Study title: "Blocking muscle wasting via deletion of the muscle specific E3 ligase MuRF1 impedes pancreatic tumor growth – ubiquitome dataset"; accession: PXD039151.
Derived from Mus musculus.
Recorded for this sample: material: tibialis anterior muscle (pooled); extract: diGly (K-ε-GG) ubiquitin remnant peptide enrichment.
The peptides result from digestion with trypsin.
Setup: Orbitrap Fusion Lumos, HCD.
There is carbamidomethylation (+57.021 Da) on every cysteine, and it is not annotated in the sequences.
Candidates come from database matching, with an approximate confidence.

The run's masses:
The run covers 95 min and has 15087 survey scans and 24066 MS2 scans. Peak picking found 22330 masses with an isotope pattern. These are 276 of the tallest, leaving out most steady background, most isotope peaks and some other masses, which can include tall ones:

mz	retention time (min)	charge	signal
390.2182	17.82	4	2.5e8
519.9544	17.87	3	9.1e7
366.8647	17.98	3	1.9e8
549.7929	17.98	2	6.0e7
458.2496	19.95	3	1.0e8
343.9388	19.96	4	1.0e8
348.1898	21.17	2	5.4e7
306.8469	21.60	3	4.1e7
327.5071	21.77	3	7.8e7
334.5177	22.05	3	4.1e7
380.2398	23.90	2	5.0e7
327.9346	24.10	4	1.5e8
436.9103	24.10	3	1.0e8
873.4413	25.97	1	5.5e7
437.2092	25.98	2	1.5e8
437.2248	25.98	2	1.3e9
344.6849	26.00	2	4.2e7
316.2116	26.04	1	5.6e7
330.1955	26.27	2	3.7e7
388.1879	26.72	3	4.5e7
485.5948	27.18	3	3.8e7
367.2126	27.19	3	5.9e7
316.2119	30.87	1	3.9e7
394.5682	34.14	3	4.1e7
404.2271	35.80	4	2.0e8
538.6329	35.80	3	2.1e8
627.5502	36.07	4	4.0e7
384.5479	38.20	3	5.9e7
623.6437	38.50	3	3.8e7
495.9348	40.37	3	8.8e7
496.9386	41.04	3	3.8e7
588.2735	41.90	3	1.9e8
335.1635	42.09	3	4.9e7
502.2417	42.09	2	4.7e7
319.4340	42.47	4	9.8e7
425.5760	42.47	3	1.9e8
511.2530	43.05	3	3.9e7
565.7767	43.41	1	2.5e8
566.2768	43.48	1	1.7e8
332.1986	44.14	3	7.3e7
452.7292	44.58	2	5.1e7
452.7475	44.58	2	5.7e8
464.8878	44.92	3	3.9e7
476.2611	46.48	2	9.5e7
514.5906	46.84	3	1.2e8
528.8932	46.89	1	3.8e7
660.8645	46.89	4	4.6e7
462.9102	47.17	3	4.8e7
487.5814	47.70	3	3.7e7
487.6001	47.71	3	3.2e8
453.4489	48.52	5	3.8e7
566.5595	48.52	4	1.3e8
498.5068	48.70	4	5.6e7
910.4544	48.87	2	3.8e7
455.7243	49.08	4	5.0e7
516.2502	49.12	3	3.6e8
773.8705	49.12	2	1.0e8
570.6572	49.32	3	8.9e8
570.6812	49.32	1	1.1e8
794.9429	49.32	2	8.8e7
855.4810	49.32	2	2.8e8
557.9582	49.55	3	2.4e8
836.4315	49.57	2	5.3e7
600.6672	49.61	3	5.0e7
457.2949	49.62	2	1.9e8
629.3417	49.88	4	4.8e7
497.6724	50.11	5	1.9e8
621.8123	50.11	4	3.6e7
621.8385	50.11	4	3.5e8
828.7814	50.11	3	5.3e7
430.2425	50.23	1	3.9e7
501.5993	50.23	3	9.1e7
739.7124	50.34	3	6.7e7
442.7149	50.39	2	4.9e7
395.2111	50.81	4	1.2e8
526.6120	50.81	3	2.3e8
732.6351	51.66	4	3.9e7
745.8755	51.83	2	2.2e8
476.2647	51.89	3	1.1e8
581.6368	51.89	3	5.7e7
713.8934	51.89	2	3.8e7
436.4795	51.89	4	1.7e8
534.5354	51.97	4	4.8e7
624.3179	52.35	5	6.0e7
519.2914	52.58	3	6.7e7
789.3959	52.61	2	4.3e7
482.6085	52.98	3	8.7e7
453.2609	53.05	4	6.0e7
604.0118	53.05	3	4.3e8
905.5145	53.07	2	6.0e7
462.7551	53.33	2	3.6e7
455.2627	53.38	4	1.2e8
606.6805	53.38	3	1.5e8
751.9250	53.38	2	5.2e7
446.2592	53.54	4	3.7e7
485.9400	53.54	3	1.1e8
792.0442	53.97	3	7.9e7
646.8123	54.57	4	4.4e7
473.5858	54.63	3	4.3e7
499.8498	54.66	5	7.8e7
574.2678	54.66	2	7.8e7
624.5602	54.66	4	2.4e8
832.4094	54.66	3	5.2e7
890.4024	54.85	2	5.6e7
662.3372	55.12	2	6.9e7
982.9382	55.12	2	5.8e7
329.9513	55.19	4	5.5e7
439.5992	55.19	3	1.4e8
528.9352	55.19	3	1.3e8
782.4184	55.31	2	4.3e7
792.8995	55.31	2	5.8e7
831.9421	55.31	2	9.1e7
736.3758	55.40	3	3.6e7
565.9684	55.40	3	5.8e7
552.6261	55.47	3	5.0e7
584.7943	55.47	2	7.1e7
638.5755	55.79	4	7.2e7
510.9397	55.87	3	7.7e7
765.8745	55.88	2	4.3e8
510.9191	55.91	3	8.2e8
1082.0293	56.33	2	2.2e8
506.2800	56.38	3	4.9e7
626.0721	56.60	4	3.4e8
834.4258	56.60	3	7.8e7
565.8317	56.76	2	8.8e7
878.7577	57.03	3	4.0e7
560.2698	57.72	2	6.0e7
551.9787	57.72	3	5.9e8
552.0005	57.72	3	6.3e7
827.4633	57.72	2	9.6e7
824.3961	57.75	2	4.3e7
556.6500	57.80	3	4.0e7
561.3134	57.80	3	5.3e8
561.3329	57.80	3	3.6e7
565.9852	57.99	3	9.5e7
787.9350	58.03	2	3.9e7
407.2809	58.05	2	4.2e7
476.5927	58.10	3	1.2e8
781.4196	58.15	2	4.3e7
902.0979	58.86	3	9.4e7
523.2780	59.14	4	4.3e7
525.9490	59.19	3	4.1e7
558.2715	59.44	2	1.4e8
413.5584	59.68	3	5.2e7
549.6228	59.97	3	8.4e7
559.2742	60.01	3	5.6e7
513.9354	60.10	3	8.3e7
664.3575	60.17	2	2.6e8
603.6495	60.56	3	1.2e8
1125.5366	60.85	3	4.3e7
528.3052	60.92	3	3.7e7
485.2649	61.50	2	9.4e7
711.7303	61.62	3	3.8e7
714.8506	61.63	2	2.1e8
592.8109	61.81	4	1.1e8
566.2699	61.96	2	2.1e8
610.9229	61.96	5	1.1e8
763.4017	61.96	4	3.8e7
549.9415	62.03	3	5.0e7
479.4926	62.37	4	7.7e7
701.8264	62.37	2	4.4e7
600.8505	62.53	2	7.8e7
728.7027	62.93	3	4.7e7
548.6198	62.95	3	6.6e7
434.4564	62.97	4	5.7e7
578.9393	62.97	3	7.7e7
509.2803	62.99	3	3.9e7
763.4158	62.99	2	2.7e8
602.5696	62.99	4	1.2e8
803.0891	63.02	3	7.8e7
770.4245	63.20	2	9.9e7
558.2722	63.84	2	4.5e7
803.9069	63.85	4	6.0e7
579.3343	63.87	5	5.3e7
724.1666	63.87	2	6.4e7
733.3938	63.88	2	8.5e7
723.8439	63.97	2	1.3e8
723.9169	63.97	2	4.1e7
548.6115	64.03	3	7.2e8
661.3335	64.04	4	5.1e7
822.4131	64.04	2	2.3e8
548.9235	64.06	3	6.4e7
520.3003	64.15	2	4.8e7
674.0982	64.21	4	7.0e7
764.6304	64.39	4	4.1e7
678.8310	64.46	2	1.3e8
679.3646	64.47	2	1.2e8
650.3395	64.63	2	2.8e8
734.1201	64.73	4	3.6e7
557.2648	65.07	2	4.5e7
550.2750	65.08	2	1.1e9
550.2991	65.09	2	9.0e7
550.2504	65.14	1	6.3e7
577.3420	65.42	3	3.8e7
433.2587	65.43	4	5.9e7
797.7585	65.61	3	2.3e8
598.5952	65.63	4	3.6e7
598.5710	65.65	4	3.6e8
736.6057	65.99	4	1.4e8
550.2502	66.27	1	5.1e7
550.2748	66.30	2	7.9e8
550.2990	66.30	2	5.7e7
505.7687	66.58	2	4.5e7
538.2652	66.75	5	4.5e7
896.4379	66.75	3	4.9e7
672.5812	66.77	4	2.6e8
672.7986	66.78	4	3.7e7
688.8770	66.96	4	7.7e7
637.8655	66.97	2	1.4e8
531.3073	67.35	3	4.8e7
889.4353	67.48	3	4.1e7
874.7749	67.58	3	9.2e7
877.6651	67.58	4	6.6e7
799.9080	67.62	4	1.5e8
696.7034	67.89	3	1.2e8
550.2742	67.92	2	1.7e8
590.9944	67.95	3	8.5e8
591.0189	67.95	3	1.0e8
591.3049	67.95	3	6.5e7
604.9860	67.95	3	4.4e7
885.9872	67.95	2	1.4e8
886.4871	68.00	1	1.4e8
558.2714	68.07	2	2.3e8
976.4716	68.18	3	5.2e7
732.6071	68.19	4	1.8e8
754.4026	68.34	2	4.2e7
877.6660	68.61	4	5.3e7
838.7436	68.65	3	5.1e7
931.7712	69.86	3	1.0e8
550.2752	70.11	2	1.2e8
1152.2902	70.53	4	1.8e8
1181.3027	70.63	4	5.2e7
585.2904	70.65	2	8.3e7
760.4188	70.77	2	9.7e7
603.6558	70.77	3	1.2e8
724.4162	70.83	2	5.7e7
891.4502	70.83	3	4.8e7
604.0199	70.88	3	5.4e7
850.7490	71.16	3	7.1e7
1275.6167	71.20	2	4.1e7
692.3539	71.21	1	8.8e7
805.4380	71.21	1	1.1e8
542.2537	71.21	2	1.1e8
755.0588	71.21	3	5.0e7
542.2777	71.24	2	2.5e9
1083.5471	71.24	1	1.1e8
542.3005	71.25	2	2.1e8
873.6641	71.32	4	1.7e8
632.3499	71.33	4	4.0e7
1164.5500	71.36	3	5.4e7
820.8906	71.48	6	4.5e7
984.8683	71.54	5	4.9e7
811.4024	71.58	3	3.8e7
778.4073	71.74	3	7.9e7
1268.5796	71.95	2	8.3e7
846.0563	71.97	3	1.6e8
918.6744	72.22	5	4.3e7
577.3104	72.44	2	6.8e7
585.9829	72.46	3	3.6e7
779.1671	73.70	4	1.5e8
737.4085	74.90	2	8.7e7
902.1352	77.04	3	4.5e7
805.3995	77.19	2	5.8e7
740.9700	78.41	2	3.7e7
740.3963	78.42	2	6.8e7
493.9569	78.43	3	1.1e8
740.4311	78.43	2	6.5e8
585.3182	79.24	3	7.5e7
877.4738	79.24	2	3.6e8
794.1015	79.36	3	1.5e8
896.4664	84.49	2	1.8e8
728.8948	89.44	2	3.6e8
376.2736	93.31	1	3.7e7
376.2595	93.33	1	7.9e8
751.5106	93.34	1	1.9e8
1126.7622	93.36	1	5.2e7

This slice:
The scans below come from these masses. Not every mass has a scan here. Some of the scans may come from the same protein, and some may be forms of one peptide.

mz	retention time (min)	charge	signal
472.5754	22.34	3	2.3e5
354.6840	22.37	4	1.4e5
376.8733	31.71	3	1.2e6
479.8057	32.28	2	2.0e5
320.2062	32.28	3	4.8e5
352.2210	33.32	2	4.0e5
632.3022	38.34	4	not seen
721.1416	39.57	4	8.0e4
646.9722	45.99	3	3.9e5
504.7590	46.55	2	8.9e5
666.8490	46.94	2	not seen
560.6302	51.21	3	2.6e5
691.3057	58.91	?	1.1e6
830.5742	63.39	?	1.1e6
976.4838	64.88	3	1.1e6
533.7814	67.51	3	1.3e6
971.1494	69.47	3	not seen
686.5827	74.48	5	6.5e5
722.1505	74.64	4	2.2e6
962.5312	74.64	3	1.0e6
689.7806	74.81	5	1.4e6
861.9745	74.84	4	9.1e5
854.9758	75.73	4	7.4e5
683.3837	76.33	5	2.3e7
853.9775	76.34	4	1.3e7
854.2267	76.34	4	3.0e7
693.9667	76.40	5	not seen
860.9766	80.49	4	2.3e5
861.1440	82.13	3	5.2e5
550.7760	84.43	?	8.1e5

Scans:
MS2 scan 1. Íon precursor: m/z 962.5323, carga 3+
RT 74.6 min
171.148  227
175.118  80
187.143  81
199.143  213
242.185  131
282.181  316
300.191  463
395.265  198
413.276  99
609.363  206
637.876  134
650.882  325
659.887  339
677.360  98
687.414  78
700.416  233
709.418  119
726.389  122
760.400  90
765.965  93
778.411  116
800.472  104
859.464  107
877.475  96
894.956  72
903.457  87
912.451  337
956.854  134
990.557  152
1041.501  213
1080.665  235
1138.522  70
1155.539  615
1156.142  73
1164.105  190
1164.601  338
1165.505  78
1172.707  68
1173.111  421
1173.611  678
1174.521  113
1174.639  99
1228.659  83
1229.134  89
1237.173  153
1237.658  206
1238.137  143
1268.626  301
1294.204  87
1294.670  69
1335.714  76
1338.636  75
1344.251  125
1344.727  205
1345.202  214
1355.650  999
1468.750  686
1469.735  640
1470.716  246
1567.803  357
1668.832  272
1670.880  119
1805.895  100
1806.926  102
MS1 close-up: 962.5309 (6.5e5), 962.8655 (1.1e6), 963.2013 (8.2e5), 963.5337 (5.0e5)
Annotation: 175.118: y1, 726.389: y5, 912.451: y7, 1041.501: y8, 1155.539: y9, 1268.626: y10, 1355.650: y11, 1468.750: y12, 1567.803: y13, 1668.832: y14, 1805.895: y15, 903.457: y15^2, 1173.111: y20^2, 1237.173: y21^2, 199.143: b2, 300.191: b3, 413.276: b4, 1080.665: b10, 609.363: b11^2, 659.887: b12^2, 709.418: b13^2, 765.965: b14^2, 1138.522: y9-NH3, 1338.636: y11-NH3, 894.956: y15-NH3^2, 1164.105: y20-H2O^2, 1164.601: y20-NH3^2, 1228.659: y21-NH3^2, 1335.714: y23-NH3^2, 282.181: b3-H2O, 395.265: b4-H2O, 650.882: b12-H2O^2, 700.416: b13-H2O^2, 800.472: b15-H2O^2, 171.148: a2, 956.854: precursor-NH3^3, 242.185: int LK, 677.360: int PTVLEH, 1173.611: y20^2 13C
Potential peptides:
1. VVTLKPTVLEHTVISLNEGEQYLFR [0.99]
Protein: Titin (Ttn, A2ASS6)

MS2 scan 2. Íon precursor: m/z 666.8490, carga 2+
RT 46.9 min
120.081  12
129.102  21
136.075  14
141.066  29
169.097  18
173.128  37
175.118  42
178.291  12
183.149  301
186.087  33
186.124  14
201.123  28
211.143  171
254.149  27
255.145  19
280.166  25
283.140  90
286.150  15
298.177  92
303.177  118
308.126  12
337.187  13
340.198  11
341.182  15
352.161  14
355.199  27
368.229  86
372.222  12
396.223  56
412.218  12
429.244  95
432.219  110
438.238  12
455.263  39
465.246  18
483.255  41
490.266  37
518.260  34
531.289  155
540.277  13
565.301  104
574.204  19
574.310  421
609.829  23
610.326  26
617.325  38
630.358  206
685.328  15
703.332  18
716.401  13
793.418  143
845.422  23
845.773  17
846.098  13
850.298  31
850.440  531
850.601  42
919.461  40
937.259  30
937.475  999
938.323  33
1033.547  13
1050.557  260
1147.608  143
Annotation: 175.118: y1, 303.177: y2, 432.219: y3, 531.289: y4, 630.358: y5, 793.418: y6, 850.440: y7, 937.475: y8, 1050.557: y9, 1147.608: y10, 574.310: y10^2, 609.829: y11^2, 186.087: b3, 283.140: b4, 396.223: b5, 483.255: b6, 540.277: b7, 286.150: y2-NH3, 919.461: y8-H2O, 565.301: y10-H2O^2, 465.246: b6-H2O, 685.328: b8-H2O, 255.145: a4, 368.229: a5, 455.263: a6, 169.097: int AP, 173.128: int LS-CO, 183.149: int PL-CO, 201.123: int LS, 211.143: int PL, 280.166: int PLS-H2O, 298.177: int PLS, 308.126: int SGY, 355.199: int PLSG, 518.260: int PLSGY, 617.325: int PLSGYV, 136.075: immonium Y, 610.326: y11^2 13C
Potential peptides:
1. GGAPLSGYVVEQR [0.99]
Protein: Titin (Ttn, A2ASS6)

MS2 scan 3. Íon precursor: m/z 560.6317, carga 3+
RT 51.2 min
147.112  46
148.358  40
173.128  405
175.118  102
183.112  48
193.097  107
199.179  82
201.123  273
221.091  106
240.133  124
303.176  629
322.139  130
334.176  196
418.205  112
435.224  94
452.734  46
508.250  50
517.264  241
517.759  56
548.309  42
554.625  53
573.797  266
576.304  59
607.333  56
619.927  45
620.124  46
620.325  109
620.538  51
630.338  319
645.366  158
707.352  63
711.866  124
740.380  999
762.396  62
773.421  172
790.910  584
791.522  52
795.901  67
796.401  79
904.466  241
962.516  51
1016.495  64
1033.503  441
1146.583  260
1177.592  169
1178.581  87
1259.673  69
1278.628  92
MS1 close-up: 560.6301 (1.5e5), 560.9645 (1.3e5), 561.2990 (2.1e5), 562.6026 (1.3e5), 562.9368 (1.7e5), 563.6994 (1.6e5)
Annotation: 175.118: y1, 303.176: y2, 418.205: y3, 517.264: y4, 645.366: y5, 773.421: y6, 904.466: y7, 452.734: y7^2, 1033.503: y8, 1146.583: y9, 573.797: y9^2, 1259.673: y10, 630.338: y10^2, 711.866: y11^2, 740.380: y12^2, 790.910: y13^2, 201.123: b2, 508.250: y8-H2O^2, 183.112: b2-H2O, 240.133: b3-H2O, 173.128: a2, 554.625: precursor-H2O^3, 193.097: int GY-CO, 221.091: int GY, 322.139: int TGY, 334.176: int GYL, 435.224: int TGYL
Potential peptides:
1. VTGYLIEMQKVDQR [0.99]
Protein: Titin (Ttn, A2ASS6)

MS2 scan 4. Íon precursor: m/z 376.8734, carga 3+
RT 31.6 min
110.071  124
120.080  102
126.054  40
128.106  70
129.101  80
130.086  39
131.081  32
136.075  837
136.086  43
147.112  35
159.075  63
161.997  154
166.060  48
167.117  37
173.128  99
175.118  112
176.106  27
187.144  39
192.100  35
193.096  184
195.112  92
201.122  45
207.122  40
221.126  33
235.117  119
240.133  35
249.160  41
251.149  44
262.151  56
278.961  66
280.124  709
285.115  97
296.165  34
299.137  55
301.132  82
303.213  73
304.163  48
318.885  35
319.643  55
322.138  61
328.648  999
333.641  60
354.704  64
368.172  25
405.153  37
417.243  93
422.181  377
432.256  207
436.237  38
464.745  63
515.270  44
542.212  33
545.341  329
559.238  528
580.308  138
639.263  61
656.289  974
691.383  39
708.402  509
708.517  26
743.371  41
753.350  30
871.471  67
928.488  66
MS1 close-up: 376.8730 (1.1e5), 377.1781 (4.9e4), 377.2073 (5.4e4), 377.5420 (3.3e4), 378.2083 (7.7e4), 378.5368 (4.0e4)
Annotation: 147.112: y1, 303.213: y2, 432.256: y3, 545.341: y4, 708.402: y5, 354.704: y5^2, 871.471: y6, 436.237: y6^2, 928.488: y7, 464.745: y7^2, 515.270: y8^2, 201.122: b2, 129.101: y1-H2O, 130.086: y1-NH3, 691.383: y5-NH3, 240.133: b3-H2O, 173.128: a2, 322.138: int TGY, 136.075: immonium Y
Potential peptides:
1. VTGYYIERK [0.99]
Protein: Titin (Ttn, A2ASS6)

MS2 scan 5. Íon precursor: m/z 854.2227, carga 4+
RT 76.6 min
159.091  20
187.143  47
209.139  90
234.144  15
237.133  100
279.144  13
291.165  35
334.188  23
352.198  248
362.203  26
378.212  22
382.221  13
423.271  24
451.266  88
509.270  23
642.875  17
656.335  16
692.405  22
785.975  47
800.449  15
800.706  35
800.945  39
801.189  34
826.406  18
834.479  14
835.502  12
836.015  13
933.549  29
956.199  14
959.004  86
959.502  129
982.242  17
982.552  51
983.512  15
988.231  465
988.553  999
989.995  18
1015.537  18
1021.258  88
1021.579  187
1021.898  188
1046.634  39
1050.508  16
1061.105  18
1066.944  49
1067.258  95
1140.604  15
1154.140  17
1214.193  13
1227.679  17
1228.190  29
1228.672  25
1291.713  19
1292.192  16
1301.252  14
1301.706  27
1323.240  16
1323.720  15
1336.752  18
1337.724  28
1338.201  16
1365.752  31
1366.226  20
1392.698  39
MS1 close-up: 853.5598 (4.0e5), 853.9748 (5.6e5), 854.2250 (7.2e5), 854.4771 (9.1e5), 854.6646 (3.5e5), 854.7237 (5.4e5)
Annotation: nothing assigned
Potential peptides: unidentified

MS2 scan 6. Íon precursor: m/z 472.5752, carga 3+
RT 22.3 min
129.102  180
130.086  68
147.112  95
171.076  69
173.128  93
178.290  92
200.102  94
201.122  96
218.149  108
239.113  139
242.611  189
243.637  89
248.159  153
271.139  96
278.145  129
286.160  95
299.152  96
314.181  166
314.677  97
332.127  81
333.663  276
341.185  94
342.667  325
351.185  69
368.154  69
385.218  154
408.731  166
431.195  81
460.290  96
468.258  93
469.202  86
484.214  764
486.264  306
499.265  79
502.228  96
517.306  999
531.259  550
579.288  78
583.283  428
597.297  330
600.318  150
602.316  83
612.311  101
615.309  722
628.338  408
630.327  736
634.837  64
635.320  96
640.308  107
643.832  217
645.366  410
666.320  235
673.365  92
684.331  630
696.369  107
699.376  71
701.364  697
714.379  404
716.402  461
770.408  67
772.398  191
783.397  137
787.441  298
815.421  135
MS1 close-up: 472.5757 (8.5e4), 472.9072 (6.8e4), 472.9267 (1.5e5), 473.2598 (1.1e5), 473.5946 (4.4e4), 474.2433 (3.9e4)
Annotation: 147.112: y1, 248.159: y2, 385.218: y3, 486.264: y4, 243.637: y4^2, 615.309: y5, 714.379: y6, 815.421: y7, 600.318: y10^2, 643.832: y11^2, 502.228: b4, 129.102: y1-H2O, 130.086: y1-NH3, 468.258: y4-H2O, 597.297: y5-H2O, 299.152: y5-H2O^2, 696.369: y6-H2O, 634.837: y11-H2O^2, 484.214: b4-H2O, 242.611: b4-H2O^2, 583.283: b5-H2O, 684.331: b6-H2O, 342.667: b6-H2O^2, 783.397: b7-H2O, 173.128: int VT-CO, 201.122: int VT, 239.113: int TH, 368.154: int ETH, 469.202: int ETHT
Potential peptides:
1. ESERVTVETHTK [0.99]
Protein: Titin (Ttn, A2ASS6)

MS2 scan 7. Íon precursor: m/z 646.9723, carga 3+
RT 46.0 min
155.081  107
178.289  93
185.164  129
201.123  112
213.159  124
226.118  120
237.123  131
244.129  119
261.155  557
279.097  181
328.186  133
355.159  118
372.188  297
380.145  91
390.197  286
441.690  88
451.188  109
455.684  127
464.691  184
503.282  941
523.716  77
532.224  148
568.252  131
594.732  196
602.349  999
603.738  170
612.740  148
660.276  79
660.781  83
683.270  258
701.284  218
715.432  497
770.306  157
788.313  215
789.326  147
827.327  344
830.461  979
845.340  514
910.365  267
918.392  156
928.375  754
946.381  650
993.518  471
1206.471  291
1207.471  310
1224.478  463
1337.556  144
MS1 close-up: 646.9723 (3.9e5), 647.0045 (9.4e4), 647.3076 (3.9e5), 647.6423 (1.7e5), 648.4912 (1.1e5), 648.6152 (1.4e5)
Annotation: 261.155: y2, 390.197: y3, 503.282: y4, 602.349: y5, 715.432: y6, 830.461: y7, 993.518: y8, 701.284: b6, 788.313: b7, 845.340: b8, 946.381: b9, 1224.478: b11, 612.740: b11^2, 1337.556: b12, 244.129: y2-NH3, 372.188: y3-H2O, 683.270: b6-H2O, 770.306: b7-H2O, 827.327: b8-H2O, 928.375: b9-H2O, 464.691: b9-H2O^2, 1206.471: b11-H2O, 603.738: b11-H2O^2, 660.276: b12-H2O^2, 918.392: a9, 185.164: int LV-CO, 213.159: int LV, 279.097: int YD, 328.186: int DLV, 380.145: int TYD, 660.781: b12-H2O^2 13C, 1207.471: b11-H2O 13C
Potential peptides:
1. EADRNDSGTYDLVLENK [0.99]
Protein: Titin (Ttn, A2ASS6)

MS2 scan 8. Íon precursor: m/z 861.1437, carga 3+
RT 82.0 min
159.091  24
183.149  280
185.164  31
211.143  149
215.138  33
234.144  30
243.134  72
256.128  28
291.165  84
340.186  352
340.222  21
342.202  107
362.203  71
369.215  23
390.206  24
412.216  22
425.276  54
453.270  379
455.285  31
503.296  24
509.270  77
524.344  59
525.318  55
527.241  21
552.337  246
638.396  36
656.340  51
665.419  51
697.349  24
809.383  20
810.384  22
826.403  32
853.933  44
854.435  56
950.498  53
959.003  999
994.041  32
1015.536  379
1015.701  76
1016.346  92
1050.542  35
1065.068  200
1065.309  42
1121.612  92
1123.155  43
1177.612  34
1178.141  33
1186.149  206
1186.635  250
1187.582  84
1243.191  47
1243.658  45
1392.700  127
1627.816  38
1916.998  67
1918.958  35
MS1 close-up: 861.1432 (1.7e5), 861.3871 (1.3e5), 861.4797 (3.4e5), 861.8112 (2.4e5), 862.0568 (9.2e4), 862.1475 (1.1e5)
Annotation: 234.144: y2, 291.165: y3, 362.203: y4, 509.270: y5, 656.340: y6, 1392.700: y13, 853.933: y16^2, 1916.998: y18, 959.003: y18^2, 1015.536: y19^2, 1065.068: y20^2, 1121.612: y21^2, 1186.149: y22^2, 211.143: b2, 340.186: b3, 453.270: b4, 552.337: b5, 665.419: b6, 183.149: a2, 425.276: a4, 524.344: a5, 215.138: int IT, 243.134: int IE, 342.202: int ELV, 369.215: int PITG, 455.285: int IELV, 159.091: immonium W, 854.435: y16^2 13C
Potential peptides:
1. PIELVIPITGRPPPTASWFFAGSK [0.99]
Protein: Titin (Ttn, A2ASS6)

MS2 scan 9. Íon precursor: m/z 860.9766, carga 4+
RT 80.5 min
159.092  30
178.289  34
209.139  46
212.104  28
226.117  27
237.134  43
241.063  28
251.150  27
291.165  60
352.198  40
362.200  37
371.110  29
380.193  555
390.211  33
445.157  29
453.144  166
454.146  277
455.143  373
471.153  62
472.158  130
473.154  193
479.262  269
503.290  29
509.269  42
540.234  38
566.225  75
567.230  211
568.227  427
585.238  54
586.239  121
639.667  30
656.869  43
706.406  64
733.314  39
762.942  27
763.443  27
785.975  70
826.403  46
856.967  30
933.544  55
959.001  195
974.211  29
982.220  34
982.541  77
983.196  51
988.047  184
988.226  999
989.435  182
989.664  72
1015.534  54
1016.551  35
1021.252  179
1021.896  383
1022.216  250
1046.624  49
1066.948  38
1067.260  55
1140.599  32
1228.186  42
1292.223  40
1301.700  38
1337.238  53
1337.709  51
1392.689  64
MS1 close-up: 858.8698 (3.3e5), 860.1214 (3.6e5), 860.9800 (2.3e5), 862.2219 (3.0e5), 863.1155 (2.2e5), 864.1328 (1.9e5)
Annotation: 291.165: y3, 362.200: y4, 509.269: y5, 1392.689: y13, 959.001: y18^2, 639.667: y18^3, 1015.534: y19^2, 988.226: y28^3, 1021.252: y29^3, 380.193: b3, 479.262: b4, 656.869: b12^2, 706.406: b13^2, 762.942: b14^2, 352.198: a3, 226.117: int PAG, 159.092: immonium W, 763.443: b14^2 13C
Potential peptides:
1. [Formyl]-TIHVPAGRPIELVIPITGRPPPTASWFFAGSK [0.35]
Protein: Titin (Ttn, A2ASS6), if the peptide is right

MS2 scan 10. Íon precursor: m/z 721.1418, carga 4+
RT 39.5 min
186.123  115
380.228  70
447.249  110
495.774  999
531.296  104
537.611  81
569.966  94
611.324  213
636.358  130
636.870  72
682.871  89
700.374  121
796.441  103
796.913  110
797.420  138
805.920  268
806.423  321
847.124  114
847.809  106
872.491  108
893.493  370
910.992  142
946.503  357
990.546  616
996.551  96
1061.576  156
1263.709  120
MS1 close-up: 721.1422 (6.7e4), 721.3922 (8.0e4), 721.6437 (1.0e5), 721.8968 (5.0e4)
Annotation: 611.324: y5, 796.441: y7, 893.493: y8, 447.249: y8^2, 990.546: y9, 495.774: y9^2, 1061.576: y10, 531.296: y10^2, 636.358: y12^2, 996.551: b10, 805.920: b16^2, 537.611: b16^3, 569.966: b17^3, 910.992: b18^2, 946.503: b19^2, 796.913: b16-H2O^2, 186.123: int GK, 380.228: int PPGK, 797.420: b16-H2O^2 13C, 806.423: b16^2 13C
Potential peptides:
1. GTGKPSRPSKPTVAMDPIAPPGKPQNPR [0.90]
Protein: Titin (Ttn, A2ASS6)

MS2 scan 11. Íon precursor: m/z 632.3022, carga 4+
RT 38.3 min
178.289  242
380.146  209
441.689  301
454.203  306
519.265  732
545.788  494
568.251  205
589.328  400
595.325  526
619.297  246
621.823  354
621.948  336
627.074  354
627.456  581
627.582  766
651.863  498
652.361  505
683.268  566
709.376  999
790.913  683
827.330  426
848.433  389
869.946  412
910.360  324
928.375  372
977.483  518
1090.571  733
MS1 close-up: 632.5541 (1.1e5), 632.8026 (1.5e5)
Annotation: 848.433: y6, 977.483: y7, 1090.571: y8, 545.788: y8^2, 595.325: y9^2, 651.863: y10^2, 709.376: y11^2, 790.913: y12^2, 869.946: y14^2, 454.203: b4-H2O, 568.251: b5-H2O, 683.268: b6-H2O, 827.330: b8-H2O, 928.375: b9-H2O, 380.146: int TYD, 652.361: y10^2 13C
Potential peptides:
1. EADRNDSGTYDLVLENK[GG]CGKK [0.45]
2. EADRNDSGTYDLVLENKCGK[GG]K [0.45]
Same sequence; the site is what is uncertain.
Protein: Titin (Ttn, A2ASS6)

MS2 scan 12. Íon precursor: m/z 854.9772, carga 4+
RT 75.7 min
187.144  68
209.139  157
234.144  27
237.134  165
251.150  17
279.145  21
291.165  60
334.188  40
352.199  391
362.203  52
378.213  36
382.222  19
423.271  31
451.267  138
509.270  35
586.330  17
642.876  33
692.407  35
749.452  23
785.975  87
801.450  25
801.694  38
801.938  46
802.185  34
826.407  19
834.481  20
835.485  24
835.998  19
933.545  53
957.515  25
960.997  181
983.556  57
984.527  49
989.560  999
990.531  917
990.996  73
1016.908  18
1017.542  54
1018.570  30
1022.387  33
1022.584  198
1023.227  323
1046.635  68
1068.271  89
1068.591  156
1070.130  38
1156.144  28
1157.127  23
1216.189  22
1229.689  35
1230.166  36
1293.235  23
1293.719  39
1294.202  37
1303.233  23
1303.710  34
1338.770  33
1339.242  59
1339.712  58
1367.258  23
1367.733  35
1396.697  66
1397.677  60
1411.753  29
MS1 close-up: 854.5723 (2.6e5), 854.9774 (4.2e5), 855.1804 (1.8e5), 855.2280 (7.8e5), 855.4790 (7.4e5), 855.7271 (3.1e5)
Annotation: 234.144: y2, 291.165: y3, 362.203: y4, 509.270: y5, 1396.697: y13, 960.997: y18^2, 1017.542: y19^2, 1293.235: y24^2, 989.560: y28^3, 1022.584: y29^3, 1068.271: y30^3, 352.199: b3, 451.267: b4, 586.330: b11^2, 642.876: b12^2, 692.407: b13^2, 334.188: b3-H2O, 187.144: a2, 423.271: a4, 209.139: int HV-CO, 237.134: int HV, 251.150: int IH, 382.222: int PAGR
Potential peptides:
1. TIHVPAGRPIELVIPITGRPPPTASW[Trp->Kynurenin]FFAGSK [0.35]
Protein: Titin (Ttn, A2ASS6), if the peptide is right

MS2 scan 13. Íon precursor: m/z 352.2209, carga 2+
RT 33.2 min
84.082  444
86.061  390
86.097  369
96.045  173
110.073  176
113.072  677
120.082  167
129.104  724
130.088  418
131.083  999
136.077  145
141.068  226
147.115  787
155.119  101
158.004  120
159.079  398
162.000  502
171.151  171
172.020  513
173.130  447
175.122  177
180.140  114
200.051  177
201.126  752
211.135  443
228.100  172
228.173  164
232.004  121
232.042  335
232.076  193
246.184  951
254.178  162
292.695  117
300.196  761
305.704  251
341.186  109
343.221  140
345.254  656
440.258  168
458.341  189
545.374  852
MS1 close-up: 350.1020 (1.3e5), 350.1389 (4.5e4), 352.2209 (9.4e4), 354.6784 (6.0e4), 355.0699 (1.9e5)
Annotation: 147.115: y1, 246.184: y2, 345.254: y3, 458.341: y4, 545.374: y5, 159.079: b2, 129.104: y1-H2O, 130.088: y1-NH3, 228.173: y2-H2O, 141.068: b2-H2O, 228.100: b3-H2O, 341.186: b4-H2O, 440.258: b5-H2O, 131.083: a2, 343.221: precursor-H2O^2, 173.130: int SL-CO, 201.126: int SL, 300.196: int SLV, 84.082: immonium K-NH3, 86.097: immonium L/I
Potential peptides:
1. GTSLVVK [0.98]
Protein: Titin (Ttn, A2ASS6)

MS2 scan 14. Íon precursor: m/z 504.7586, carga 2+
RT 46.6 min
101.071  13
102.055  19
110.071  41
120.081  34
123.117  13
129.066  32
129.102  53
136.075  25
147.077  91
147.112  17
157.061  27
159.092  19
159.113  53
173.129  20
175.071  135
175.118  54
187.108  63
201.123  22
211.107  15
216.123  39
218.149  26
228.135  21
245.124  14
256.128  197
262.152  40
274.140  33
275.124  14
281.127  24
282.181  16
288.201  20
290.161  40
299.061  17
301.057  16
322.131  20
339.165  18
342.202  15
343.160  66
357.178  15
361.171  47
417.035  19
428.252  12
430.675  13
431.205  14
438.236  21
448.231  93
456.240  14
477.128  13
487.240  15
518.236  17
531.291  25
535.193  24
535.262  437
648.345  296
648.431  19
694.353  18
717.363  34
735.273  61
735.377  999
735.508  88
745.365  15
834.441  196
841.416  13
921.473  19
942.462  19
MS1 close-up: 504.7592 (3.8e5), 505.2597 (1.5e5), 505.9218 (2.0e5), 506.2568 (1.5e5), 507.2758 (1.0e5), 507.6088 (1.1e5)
Annotation: 175.118: y1, 262.152: y2, 448.231: y3, 535.262: y4, 648.345: y5, 735.377: y6, 834.441: y7, 921.473: y8, 175.071: b2, 274.140: b3, 361.171: b4, 245.124: y2-NH3, 431.205: y3-NH3, 518.236: y4-NH3, 717.363: y6-H2O, 157.061: b2-H2O, 256.128: b3-H2O, 343.160: b4-H2O, 456.240: b5-H2O, 147.077: a2, 159.113: int SV-CO, 173.129: int SL-CO, 187.108: int SV, 201.123: int SL, 159.092: immonium W
Potential peptides:
1. SSVSLSWSR [0.99]
Protein: Titin (Ttn, A2ASS6)

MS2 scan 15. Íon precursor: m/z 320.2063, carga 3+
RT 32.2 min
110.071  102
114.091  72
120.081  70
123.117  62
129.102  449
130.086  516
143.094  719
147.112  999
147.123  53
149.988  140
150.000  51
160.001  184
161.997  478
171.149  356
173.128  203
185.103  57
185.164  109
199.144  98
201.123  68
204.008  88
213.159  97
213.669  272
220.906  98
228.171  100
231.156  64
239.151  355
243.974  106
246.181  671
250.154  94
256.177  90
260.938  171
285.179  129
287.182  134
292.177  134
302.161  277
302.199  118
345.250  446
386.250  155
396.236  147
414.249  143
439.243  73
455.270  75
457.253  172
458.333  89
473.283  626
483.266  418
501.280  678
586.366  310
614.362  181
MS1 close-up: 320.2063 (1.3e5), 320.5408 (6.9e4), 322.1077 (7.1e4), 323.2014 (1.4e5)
Relative to scan 13, the neutral mass is about 255.17 Da heavier. Recurring here: scan 13's y1, y2, y3 and y4. Shifted by that mass: scan 13's b2 to 414.249 (b4 here).
Annotation: 147.112: y1, 246.181: y2, 345.250: y3, 173.128: y3^2, 458.333: y4, 287.182: y8^3, 256.177: b2, 414.249: b4, 501.280: b5, 614.362: b6, 129.102: y1-H2O, 130.086: y1-NH3, 228.171: y2-H2O, 239.151: b2-NH3, 120.081: b2-NH3^2, 396.236: b4-H2O, 483.266: b5-H2O, 386.250: a4, 473.283: a5, 586.366: a6, 171.149: int VV-CO, 185.164: int LV-CO, 199.144: int VV, 201.123: int SL, 213.159: int LV
Potential peptides:
1. VRGTSLVVK [0.99]
Protein: Titin (Ttn, A2ASS6)

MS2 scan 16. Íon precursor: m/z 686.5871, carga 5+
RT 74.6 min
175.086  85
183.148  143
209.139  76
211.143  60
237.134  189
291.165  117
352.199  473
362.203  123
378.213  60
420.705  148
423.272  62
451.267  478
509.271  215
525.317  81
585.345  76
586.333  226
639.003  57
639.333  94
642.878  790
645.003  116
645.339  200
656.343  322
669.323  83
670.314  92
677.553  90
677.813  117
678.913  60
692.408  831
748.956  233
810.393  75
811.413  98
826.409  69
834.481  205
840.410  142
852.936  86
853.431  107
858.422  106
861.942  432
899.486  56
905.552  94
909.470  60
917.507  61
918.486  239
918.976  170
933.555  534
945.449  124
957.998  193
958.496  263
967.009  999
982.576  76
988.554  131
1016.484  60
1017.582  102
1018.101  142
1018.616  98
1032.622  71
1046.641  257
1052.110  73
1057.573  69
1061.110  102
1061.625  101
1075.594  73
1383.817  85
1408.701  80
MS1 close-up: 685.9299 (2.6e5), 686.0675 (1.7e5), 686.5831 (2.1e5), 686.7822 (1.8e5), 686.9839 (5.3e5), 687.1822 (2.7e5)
Against scan 8, the neutral mass is about 847.49 Da heavier. The peaks in common include that scan's y3, y4, y5 and y6.
Annotation: 291.165: y3, 362.203: y4, 509.271: y5, 656.343: y6, 858.422: y7, 945.449: y8, 1016.484: y9, 1408.701: y13, 811.413: y15^2, 861.942: y16^2, 918.486: y17^2, 967.009: y18^2, 645.003: y18^3, 352.199: b3, 451.267: b4, 586.333: b11^2, 642.878: b12^2, 1383.817: b13, 692.408: b13^2, 748.956: b14^2, 840.410: y7-H2O, 420.705: y7-H2O^2, 852.936: y16-H2O^2, 853.431: y16-NH3^2, 909.470: y17-H2O^2, 957.998: y18-H2O^2, 958.496: y18-NH3^2, 423.272: a4, 183.148: int PI-CO, 209.139: int HV-CO, 211.143: int PI, 237.134: int HV, 525.317: int PITGR, 645.339: y18^3 13C
Potential peptides:
1. TIHVPAGRPIELVIPITGRPPPTASW[Oxidation]FFAGSK [0.90]
Protein: Titin (Ttn, A2ASS6)

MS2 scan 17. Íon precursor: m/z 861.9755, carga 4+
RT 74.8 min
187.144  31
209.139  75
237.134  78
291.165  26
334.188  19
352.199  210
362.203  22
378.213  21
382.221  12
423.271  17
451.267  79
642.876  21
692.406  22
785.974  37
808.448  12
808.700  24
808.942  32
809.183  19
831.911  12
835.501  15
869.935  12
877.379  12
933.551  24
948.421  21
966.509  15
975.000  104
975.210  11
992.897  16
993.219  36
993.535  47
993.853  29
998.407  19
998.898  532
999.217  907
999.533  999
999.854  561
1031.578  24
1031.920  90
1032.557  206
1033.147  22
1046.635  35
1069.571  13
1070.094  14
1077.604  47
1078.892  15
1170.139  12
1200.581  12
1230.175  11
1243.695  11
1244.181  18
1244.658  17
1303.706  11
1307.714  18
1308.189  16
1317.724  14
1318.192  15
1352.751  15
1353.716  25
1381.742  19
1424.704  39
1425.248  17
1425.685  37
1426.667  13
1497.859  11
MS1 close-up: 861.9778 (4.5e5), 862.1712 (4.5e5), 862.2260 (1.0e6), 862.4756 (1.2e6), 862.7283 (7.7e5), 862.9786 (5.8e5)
Annotation: 291.165: y3, 362.203: y4, 1424.704: y13, 869.935: y16^2, 975.000: y18^2, 966.509: y27^3, 1031.920: y29^3, 1077.604: y30^3, 808.448: y30^4, 352.199: b3, 451.267: b4, 642.876: b12^2, 692.406: b13^2, 334.188: b3-H2O, 187.144: a2, 423.271: a4, 808.700: y30^4 13C
Potential peptides:
1. TIHVPAGRPIELVIPITGRPPPTASW[Dioxidation]FFAGSK [0.35]
Protein: Titin (Ttn, A2ASS6), if the peptide is right

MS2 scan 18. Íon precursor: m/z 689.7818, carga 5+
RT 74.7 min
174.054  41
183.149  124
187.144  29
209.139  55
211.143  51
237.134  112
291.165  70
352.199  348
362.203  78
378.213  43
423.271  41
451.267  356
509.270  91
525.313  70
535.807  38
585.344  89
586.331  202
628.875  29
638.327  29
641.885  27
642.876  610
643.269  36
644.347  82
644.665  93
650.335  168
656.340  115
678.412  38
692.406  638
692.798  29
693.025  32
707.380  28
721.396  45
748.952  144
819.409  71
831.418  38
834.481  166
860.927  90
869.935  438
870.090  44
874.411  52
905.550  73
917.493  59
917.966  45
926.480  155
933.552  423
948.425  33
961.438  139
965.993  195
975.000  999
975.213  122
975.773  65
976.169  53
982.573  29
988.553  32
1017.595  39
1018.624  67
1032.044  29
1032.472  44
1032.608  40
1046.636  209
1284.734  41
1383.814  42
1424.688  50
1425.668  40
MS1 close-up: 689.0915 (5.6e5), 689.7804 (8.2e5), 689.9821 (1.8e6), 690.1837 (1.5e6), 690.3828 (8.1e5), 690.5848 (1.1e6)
Compared with scan 16, the neutral mass is about 15.97 Da heavier. Recurring here: that scan's b12^2, b13, b13^2, b14^2, y3, y4, y5 and y6. Moved by the same mass, divided by the ion's charge: that scan's y7 to 874.411, y8 to 961.438, y9 to 1032.472, y13 to 1424.688, y15^2 to 819.409.
Annotation: 291.165: y3, 362.203: y4, 509.270: y5, 656.340: y6, 874.411: y7, 961.438: y8, 1032.472: y9, 1424.688: y13, 819.409: y15^2, 869.935: y16^2, 926.480: y17^2, 975.000: y18^2, 650.335: y18^3, 352.199: b3, 451.267: b4, 586.331: b11^2, 1284.734: b12, 642.876: b12^2, 1383.814: b13, 692.406: b13^2, 748.952: b14^2, 638.327: y6-H2O, 860.927: y16-H2O^2, 917.966: y17-NH3^2, 965.993: y18-H2O^2, 187.144: a2, 423.271: a4, 183.149: int PI-CO, 209.139: int HV-CO, 211.143: int PI, 237.134: int HV, 525.313: int PITGR
Potential peptides:
1. TIHVPAGRPIELVIPITGRPPPTASW[Dioxidation]FFAGSK [0.90]
Protein: Titin (Ttn, A2ASS6)

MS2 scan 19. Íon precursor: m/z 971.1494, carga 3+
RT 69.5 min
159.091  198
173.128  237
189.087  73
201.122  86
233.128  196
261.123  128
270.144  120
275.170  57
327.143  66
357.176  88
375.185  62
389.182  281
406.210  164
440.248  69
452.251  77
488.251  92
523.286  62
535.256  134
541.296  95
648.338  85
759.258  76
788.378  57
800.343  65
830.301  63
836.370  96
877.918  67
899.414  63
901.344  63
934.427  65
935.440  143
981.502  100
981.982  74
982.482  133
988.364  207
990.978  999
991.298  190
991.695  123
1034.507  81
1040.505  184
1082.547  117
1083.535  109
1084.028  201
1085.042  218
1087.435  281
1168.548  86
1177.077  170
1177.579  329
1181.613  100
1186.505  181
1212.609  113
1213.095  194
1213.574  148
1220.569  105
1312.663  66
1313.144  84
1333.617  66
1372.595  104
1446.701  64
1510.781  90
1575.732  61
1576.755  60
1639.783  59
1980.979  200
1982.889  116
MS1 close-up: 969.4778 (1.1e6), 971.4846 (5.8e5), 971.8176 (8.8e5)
Annotation: 275.170: y2, 406.210: y3, 535.256: y4, 648.338: y5, 981.502: y8, 1082.547: y9, 1181.613: y10, 1510.781: y14, 877.918: y16^2, 1980.979: y18, 990.978: y18^2, 1040.505: y19^2, 1084.028: y20^2, 1177.077: y21^2, 1212.609: y22^2, 1312.663: y24^2, 189.087: b2, 375.185: b4, 389.182: y3-NH3, 981.982: y18-H2O^2, 982.482: y18-NH3^2, 1168.548: y21-NH3^2, 270.144: b3-H2O, 357.176: b4-H2O, 541.296: b6-H2O, 173.128: int SL-CO, 201.122: int SL, 159.091: immonium W, 1177.579: y21^2 13C
Potential peptides:
1. TSVSLAWSVPEDEGGSKVTGYLIEMQK [0.99]
Protein: Titin (Ttn, A2ASS6)

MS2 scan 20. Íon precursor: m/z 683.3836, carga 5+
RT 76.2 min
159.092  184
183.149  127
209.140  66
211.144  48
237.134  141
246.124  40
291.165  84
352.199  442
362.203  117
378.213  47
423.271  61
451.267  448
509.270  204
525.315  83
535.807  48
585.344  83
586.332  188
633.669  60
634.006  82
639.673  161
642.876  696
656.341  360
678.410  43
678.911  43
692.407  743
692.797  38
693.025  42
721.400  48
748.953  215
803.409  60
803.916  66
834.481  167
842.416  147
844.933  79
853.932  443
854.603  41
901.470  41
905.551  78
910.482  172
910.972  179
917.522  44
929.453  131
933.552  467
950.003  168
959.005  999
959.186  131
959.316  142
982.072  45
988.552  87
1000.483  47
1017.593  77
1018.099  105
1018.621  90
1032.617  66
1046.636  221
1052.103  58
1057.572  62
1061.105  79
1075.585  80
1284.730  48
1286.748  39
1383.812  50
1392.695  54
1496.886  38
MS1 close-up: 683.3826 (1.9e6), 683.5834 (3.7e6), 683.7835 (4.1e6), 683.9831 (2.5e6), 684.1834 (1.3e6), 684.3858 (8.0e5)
Against scan 16, the neutral mass is about 16.02 Da lighter. Recurring here: scan 16's b12^2, b13, b13^2, b14^2, y3, y4, y5 and y6. Shifted by that mass, divided by the ion's charge: that scan's y7 to 842.416, y9 to 1000.483, y13 to 1392.695, y15^2 to 803.409, y16^2 to 853.932.
Annotation: 291.165: y3, 362.203: y4, 509.270: y5, 656.341: y6, 842.416: y7, 929.453: y8, 1000.483: y9, 1392.695: y13, 803.409: y15^2, 853.932: y16^2, 910.482: y17^2, 959.005: y18^2, 639.673: y18^3, 352.199: b3, 451.267: b4, 586.332: b11^2, 1284.730: b12, 642.876: b12^2, 1383.812: b13, 692.407: b13^2, 1496.886: b14, 748.953: b14^2, 844.933: y16-H2O^2, 901.470: y17-H2O^2, 950.003: y18-H2O^2, 423.271: a4, 183.149: int PI-CO, 209.140: int HV-CO, 211.144: int PI, 237.134: int HV, 525.315: int PITGR, 159.092: immonium W, 803.916: y15^2 13C
Potential peptides:
1. TIHVPAGRPIELVIPITGRPPPTASWFFAGSK [0.99]
Protein: Titin (Ttn, A2ASS6)

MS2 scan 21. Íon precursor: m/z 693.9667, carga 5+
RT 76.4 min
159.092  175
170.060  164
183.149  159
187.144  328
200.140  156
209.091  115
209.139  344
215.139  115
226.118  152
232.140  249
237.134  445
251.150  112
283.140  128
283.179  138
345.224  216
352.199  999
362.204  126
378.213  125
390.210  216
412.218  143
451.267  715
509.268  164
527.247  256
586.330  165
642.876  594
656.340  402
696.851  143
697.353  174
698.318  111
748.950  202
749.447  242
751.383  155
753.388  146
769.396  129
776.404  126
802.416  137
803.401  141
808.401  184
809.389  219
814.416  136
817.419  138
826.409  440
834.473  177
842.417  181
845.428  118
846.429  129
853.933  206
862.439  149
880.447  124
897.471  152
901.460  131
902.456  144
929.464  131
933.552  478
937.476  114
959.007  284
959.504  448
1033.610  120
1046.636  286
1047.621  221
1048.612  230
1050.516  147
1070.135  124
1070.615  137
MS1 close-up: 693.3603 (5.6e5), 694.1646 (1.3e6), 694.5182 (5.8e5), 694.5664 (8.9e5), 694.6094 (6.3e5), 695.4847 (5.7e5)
Annotation: nothing assigned
Potential peptides: none found

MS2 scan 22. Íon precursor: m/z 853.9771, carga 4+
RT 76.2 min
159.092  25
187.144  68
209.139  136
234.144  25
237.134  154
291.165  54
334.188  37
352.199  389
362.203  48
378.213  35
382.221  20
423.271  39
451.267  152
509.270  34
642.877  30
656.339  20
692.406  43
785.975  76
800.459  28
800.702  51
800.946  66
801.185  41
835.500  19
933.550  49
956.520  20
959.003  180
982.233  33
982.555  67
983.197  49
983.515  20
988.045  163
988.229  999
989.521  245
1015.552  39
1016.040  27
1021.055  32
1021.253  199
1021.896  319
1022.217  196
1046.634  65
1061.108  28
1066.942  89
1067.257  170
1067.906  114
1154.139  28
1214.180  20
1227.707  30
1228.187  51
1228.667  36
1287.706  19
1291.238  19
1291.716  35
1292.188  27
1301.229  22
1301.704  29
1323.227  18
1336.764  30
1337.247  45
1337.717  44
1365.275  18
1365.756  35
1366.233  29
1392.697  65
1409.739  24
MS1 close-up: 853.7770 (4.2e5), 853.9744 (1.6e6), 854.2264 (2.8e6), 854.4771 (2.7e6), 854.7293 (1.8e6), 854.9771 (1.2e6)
The same neutral mass as scan 20, at another charge and at about the same time. The peaks in common include scan 20's b12^2, b13^2, y3, y4, y5, y6, y13 and y18^2.
Annotation: 234.144: y2, 291.165: y3, 362.203: y4, 509.270: y5, 656.339: y6, 1392.697: y13, 959.003: y18^2, 1015.552: y19^2, 1291.238: y24^2, 988.229: y28^3, 1021.253: y29^3, 1066.942: y30^3, 352.199: b3, 451.267: b4, 642.877: b12^2, 692.406: b13^2, 334.188: b3-H2O, 187.144: a2, 423.271: a4, 209.139: int HV-CO, 237.134: int HV, 382.221: int PAGR, 159.092: immonium W
Potential peptides:
1. TIHVPAGRPIELVIPITGRPPPTASWFFAGSK [0.90]
Protein: Titin (Ttn, A2ASS6)

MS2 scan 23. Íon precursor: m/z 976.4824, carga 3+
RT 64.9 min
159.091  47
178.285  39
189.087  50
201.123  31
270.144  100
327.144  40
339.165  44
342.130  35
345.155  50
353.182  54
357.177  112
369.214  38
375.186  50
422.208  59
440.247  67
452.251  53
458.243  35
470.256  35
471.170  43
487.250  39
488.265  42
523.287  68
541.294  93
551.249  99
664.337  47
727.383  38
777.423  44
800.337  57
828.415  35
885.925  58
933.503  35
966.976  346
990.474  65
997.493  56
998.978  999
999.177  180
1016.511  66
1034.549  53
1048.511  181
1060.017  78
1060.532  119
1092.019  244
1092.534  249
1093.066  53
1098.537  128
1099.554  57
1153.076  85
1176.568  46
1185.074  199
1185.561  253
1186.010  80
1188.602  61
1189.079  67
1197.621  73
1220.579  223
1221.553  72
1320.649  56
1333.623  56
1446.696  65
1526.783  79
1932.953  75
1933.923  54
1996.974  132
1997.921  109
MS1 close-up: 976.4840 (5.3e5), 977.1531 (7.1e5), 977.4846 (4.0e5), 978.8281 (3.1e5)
Relative to scan 19, the neutral mass is about 16.00 Da heavier. The peaks in common include that scan's b2 and b4. Shifted by that mass: scan 19's y3 to 422.208, y4 to 551.249, y5 to 664.337, y8 to 997.493, y9 to 1098.537.
Annotation: 422.208: y3, 551.249: y4, 664.337: y5, 777.423: y6, 997.493: y8, 1098.537: y9, 1197.621: y10, 1526.783: y14, 828.415: y15^2, 885.925: y16^2, 1996.974: y18, 998.978: y18^2, 1048.511: y19^2, 1092.019: y20^2, 1185.074: y21^2, 1220.579: y22^2, 1320.649: y24^2, 189.087: b2, 375.186: b4, 488.265: b5, 1189.079: b23^2, 487.250: y4-CH4SO, 933.503: y8-CH4SO, 1034.549: y9-CH4SO, 1932.953: y18-CH4SO, 966.976: y18-CH4SO^2, 990.474: y18-NH3^2, 1016.511: y19-CH4SO^2, 1176.568: y21-NH3^2, 270.144: b3-H2O, 357.177: b4-H2O, 470.256: b5-H2O, 541.294: b6-H2O, 727.383: b7-H2O, 201.123: int SL, 327.144: int AWS-H2O, 342.130: int PED, 345.155: int AWS, 471.170: int PEDE, 159.091: immonium W
Potential peptides:
1. TSVSLAWSVPEDEGGSKVTGYLIEM[Oxidation]QK [0.99]
Protein: Titin (Ttn, A2ASS6)

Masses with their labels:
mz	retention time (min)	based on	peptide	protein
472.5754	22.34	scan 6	ESERVTVETHTK	Ttn
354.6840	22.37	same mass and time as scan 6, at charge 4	ESERVTVETHTK	Ttn
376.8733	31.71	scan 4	VTGYYIERK	Ttn
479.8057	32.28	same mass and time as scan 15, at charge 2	VRGTSLVVK	Ttn
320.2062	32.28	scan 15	VRGTSLVVK	Ttn
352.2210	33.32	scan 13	GTSLVVK	Ttn
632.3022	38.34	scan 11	EADRNDSGTYDLVLENK[GG]CGKK (site uncertain)	Ttn
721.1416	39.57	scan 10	GTGKPSRPSKPTVAMDPIAPPGKPQNPR	Ttn
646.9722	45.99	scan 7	EADRNDSGTYDLVLENK	Ttn
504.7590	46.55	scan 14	SSVSLSWSR	Ttn
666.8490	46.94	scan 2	GGAPLSGYVVEQR	Ttn
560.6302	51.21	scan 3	VTGYLIEMQKVDQR	Ttn
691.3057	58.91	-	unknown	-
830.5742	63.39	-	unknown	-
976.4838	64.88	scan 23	TSVSLAWSVPEDEGGSKVTGYLIEM[Oxidation]QK	Ttn
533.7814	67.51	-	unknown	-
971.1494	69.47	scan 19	TSVSLAWSVPEDEGGSKVTGYLIEMQK	Ttn
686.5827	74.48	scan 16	TIHVPAGRPIELVIPITGRPPPTASW[Oxidation]FFAGSK	Ttn
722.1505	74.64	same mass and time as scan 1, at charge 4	VVTLKPTVLEHTVISLNEGEQYLFR	Ttn
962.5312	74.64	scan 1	VVTLKPTVLEHTVISLNEGEQYLFR	Ttn
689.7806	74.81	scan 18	TIHVPAGRPIELVIPITGRPPPTASW[Dioxidation]FFAGSK	Ttn
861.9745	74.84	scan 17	TIHVPAGRPIELVIPITGRPPPTASW[Dioxidation]FFAGSK (only a guess)	Ttn, if the peptide is right
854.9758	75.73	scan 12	TIHVPAGRPIELVIPITGRPPPTASW[Trp->Kynurenin]FFAGSK (only a guess)	Ttn, if the peptide is right
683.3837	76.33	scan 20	TIHVPAGRPIELVIPITGRPPPTASWFFAGSK	Ttn
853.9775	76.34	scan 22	TIHVPAGRPIELVIPITGRPPPTASWFFAGSK	Ttn
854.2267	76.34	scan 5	unknown	-
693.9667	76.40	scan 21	unknown	-
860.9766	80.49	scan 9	[Formyl]-TIHVPAGRPIELVIPITGRPPPTASWFFAGSK (only a guess)	Ttn, if the peptide is right
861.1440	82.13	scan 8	PIELVIPITGRPPPTASWFFAGSK	Ttn
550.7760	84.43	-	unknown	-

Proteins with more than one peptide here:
- Scans 1, 2, 3, 4, 6, 7, 8, 10, 11, 13, 14, 15, 16, 18, 19, 20, 22 and 23: 14 peptides of Titin (Ttn, A2ASS6). These scans cover residues 31473-31497, 31536-31567, 31570-31581, 31649-31661, 31802-31829, 31836-31866, 31985-32005, 32071-32079, 32133-32141 and 32150-32158 of its 35213 residues. Scans 9, 12 and 17 may belong here too.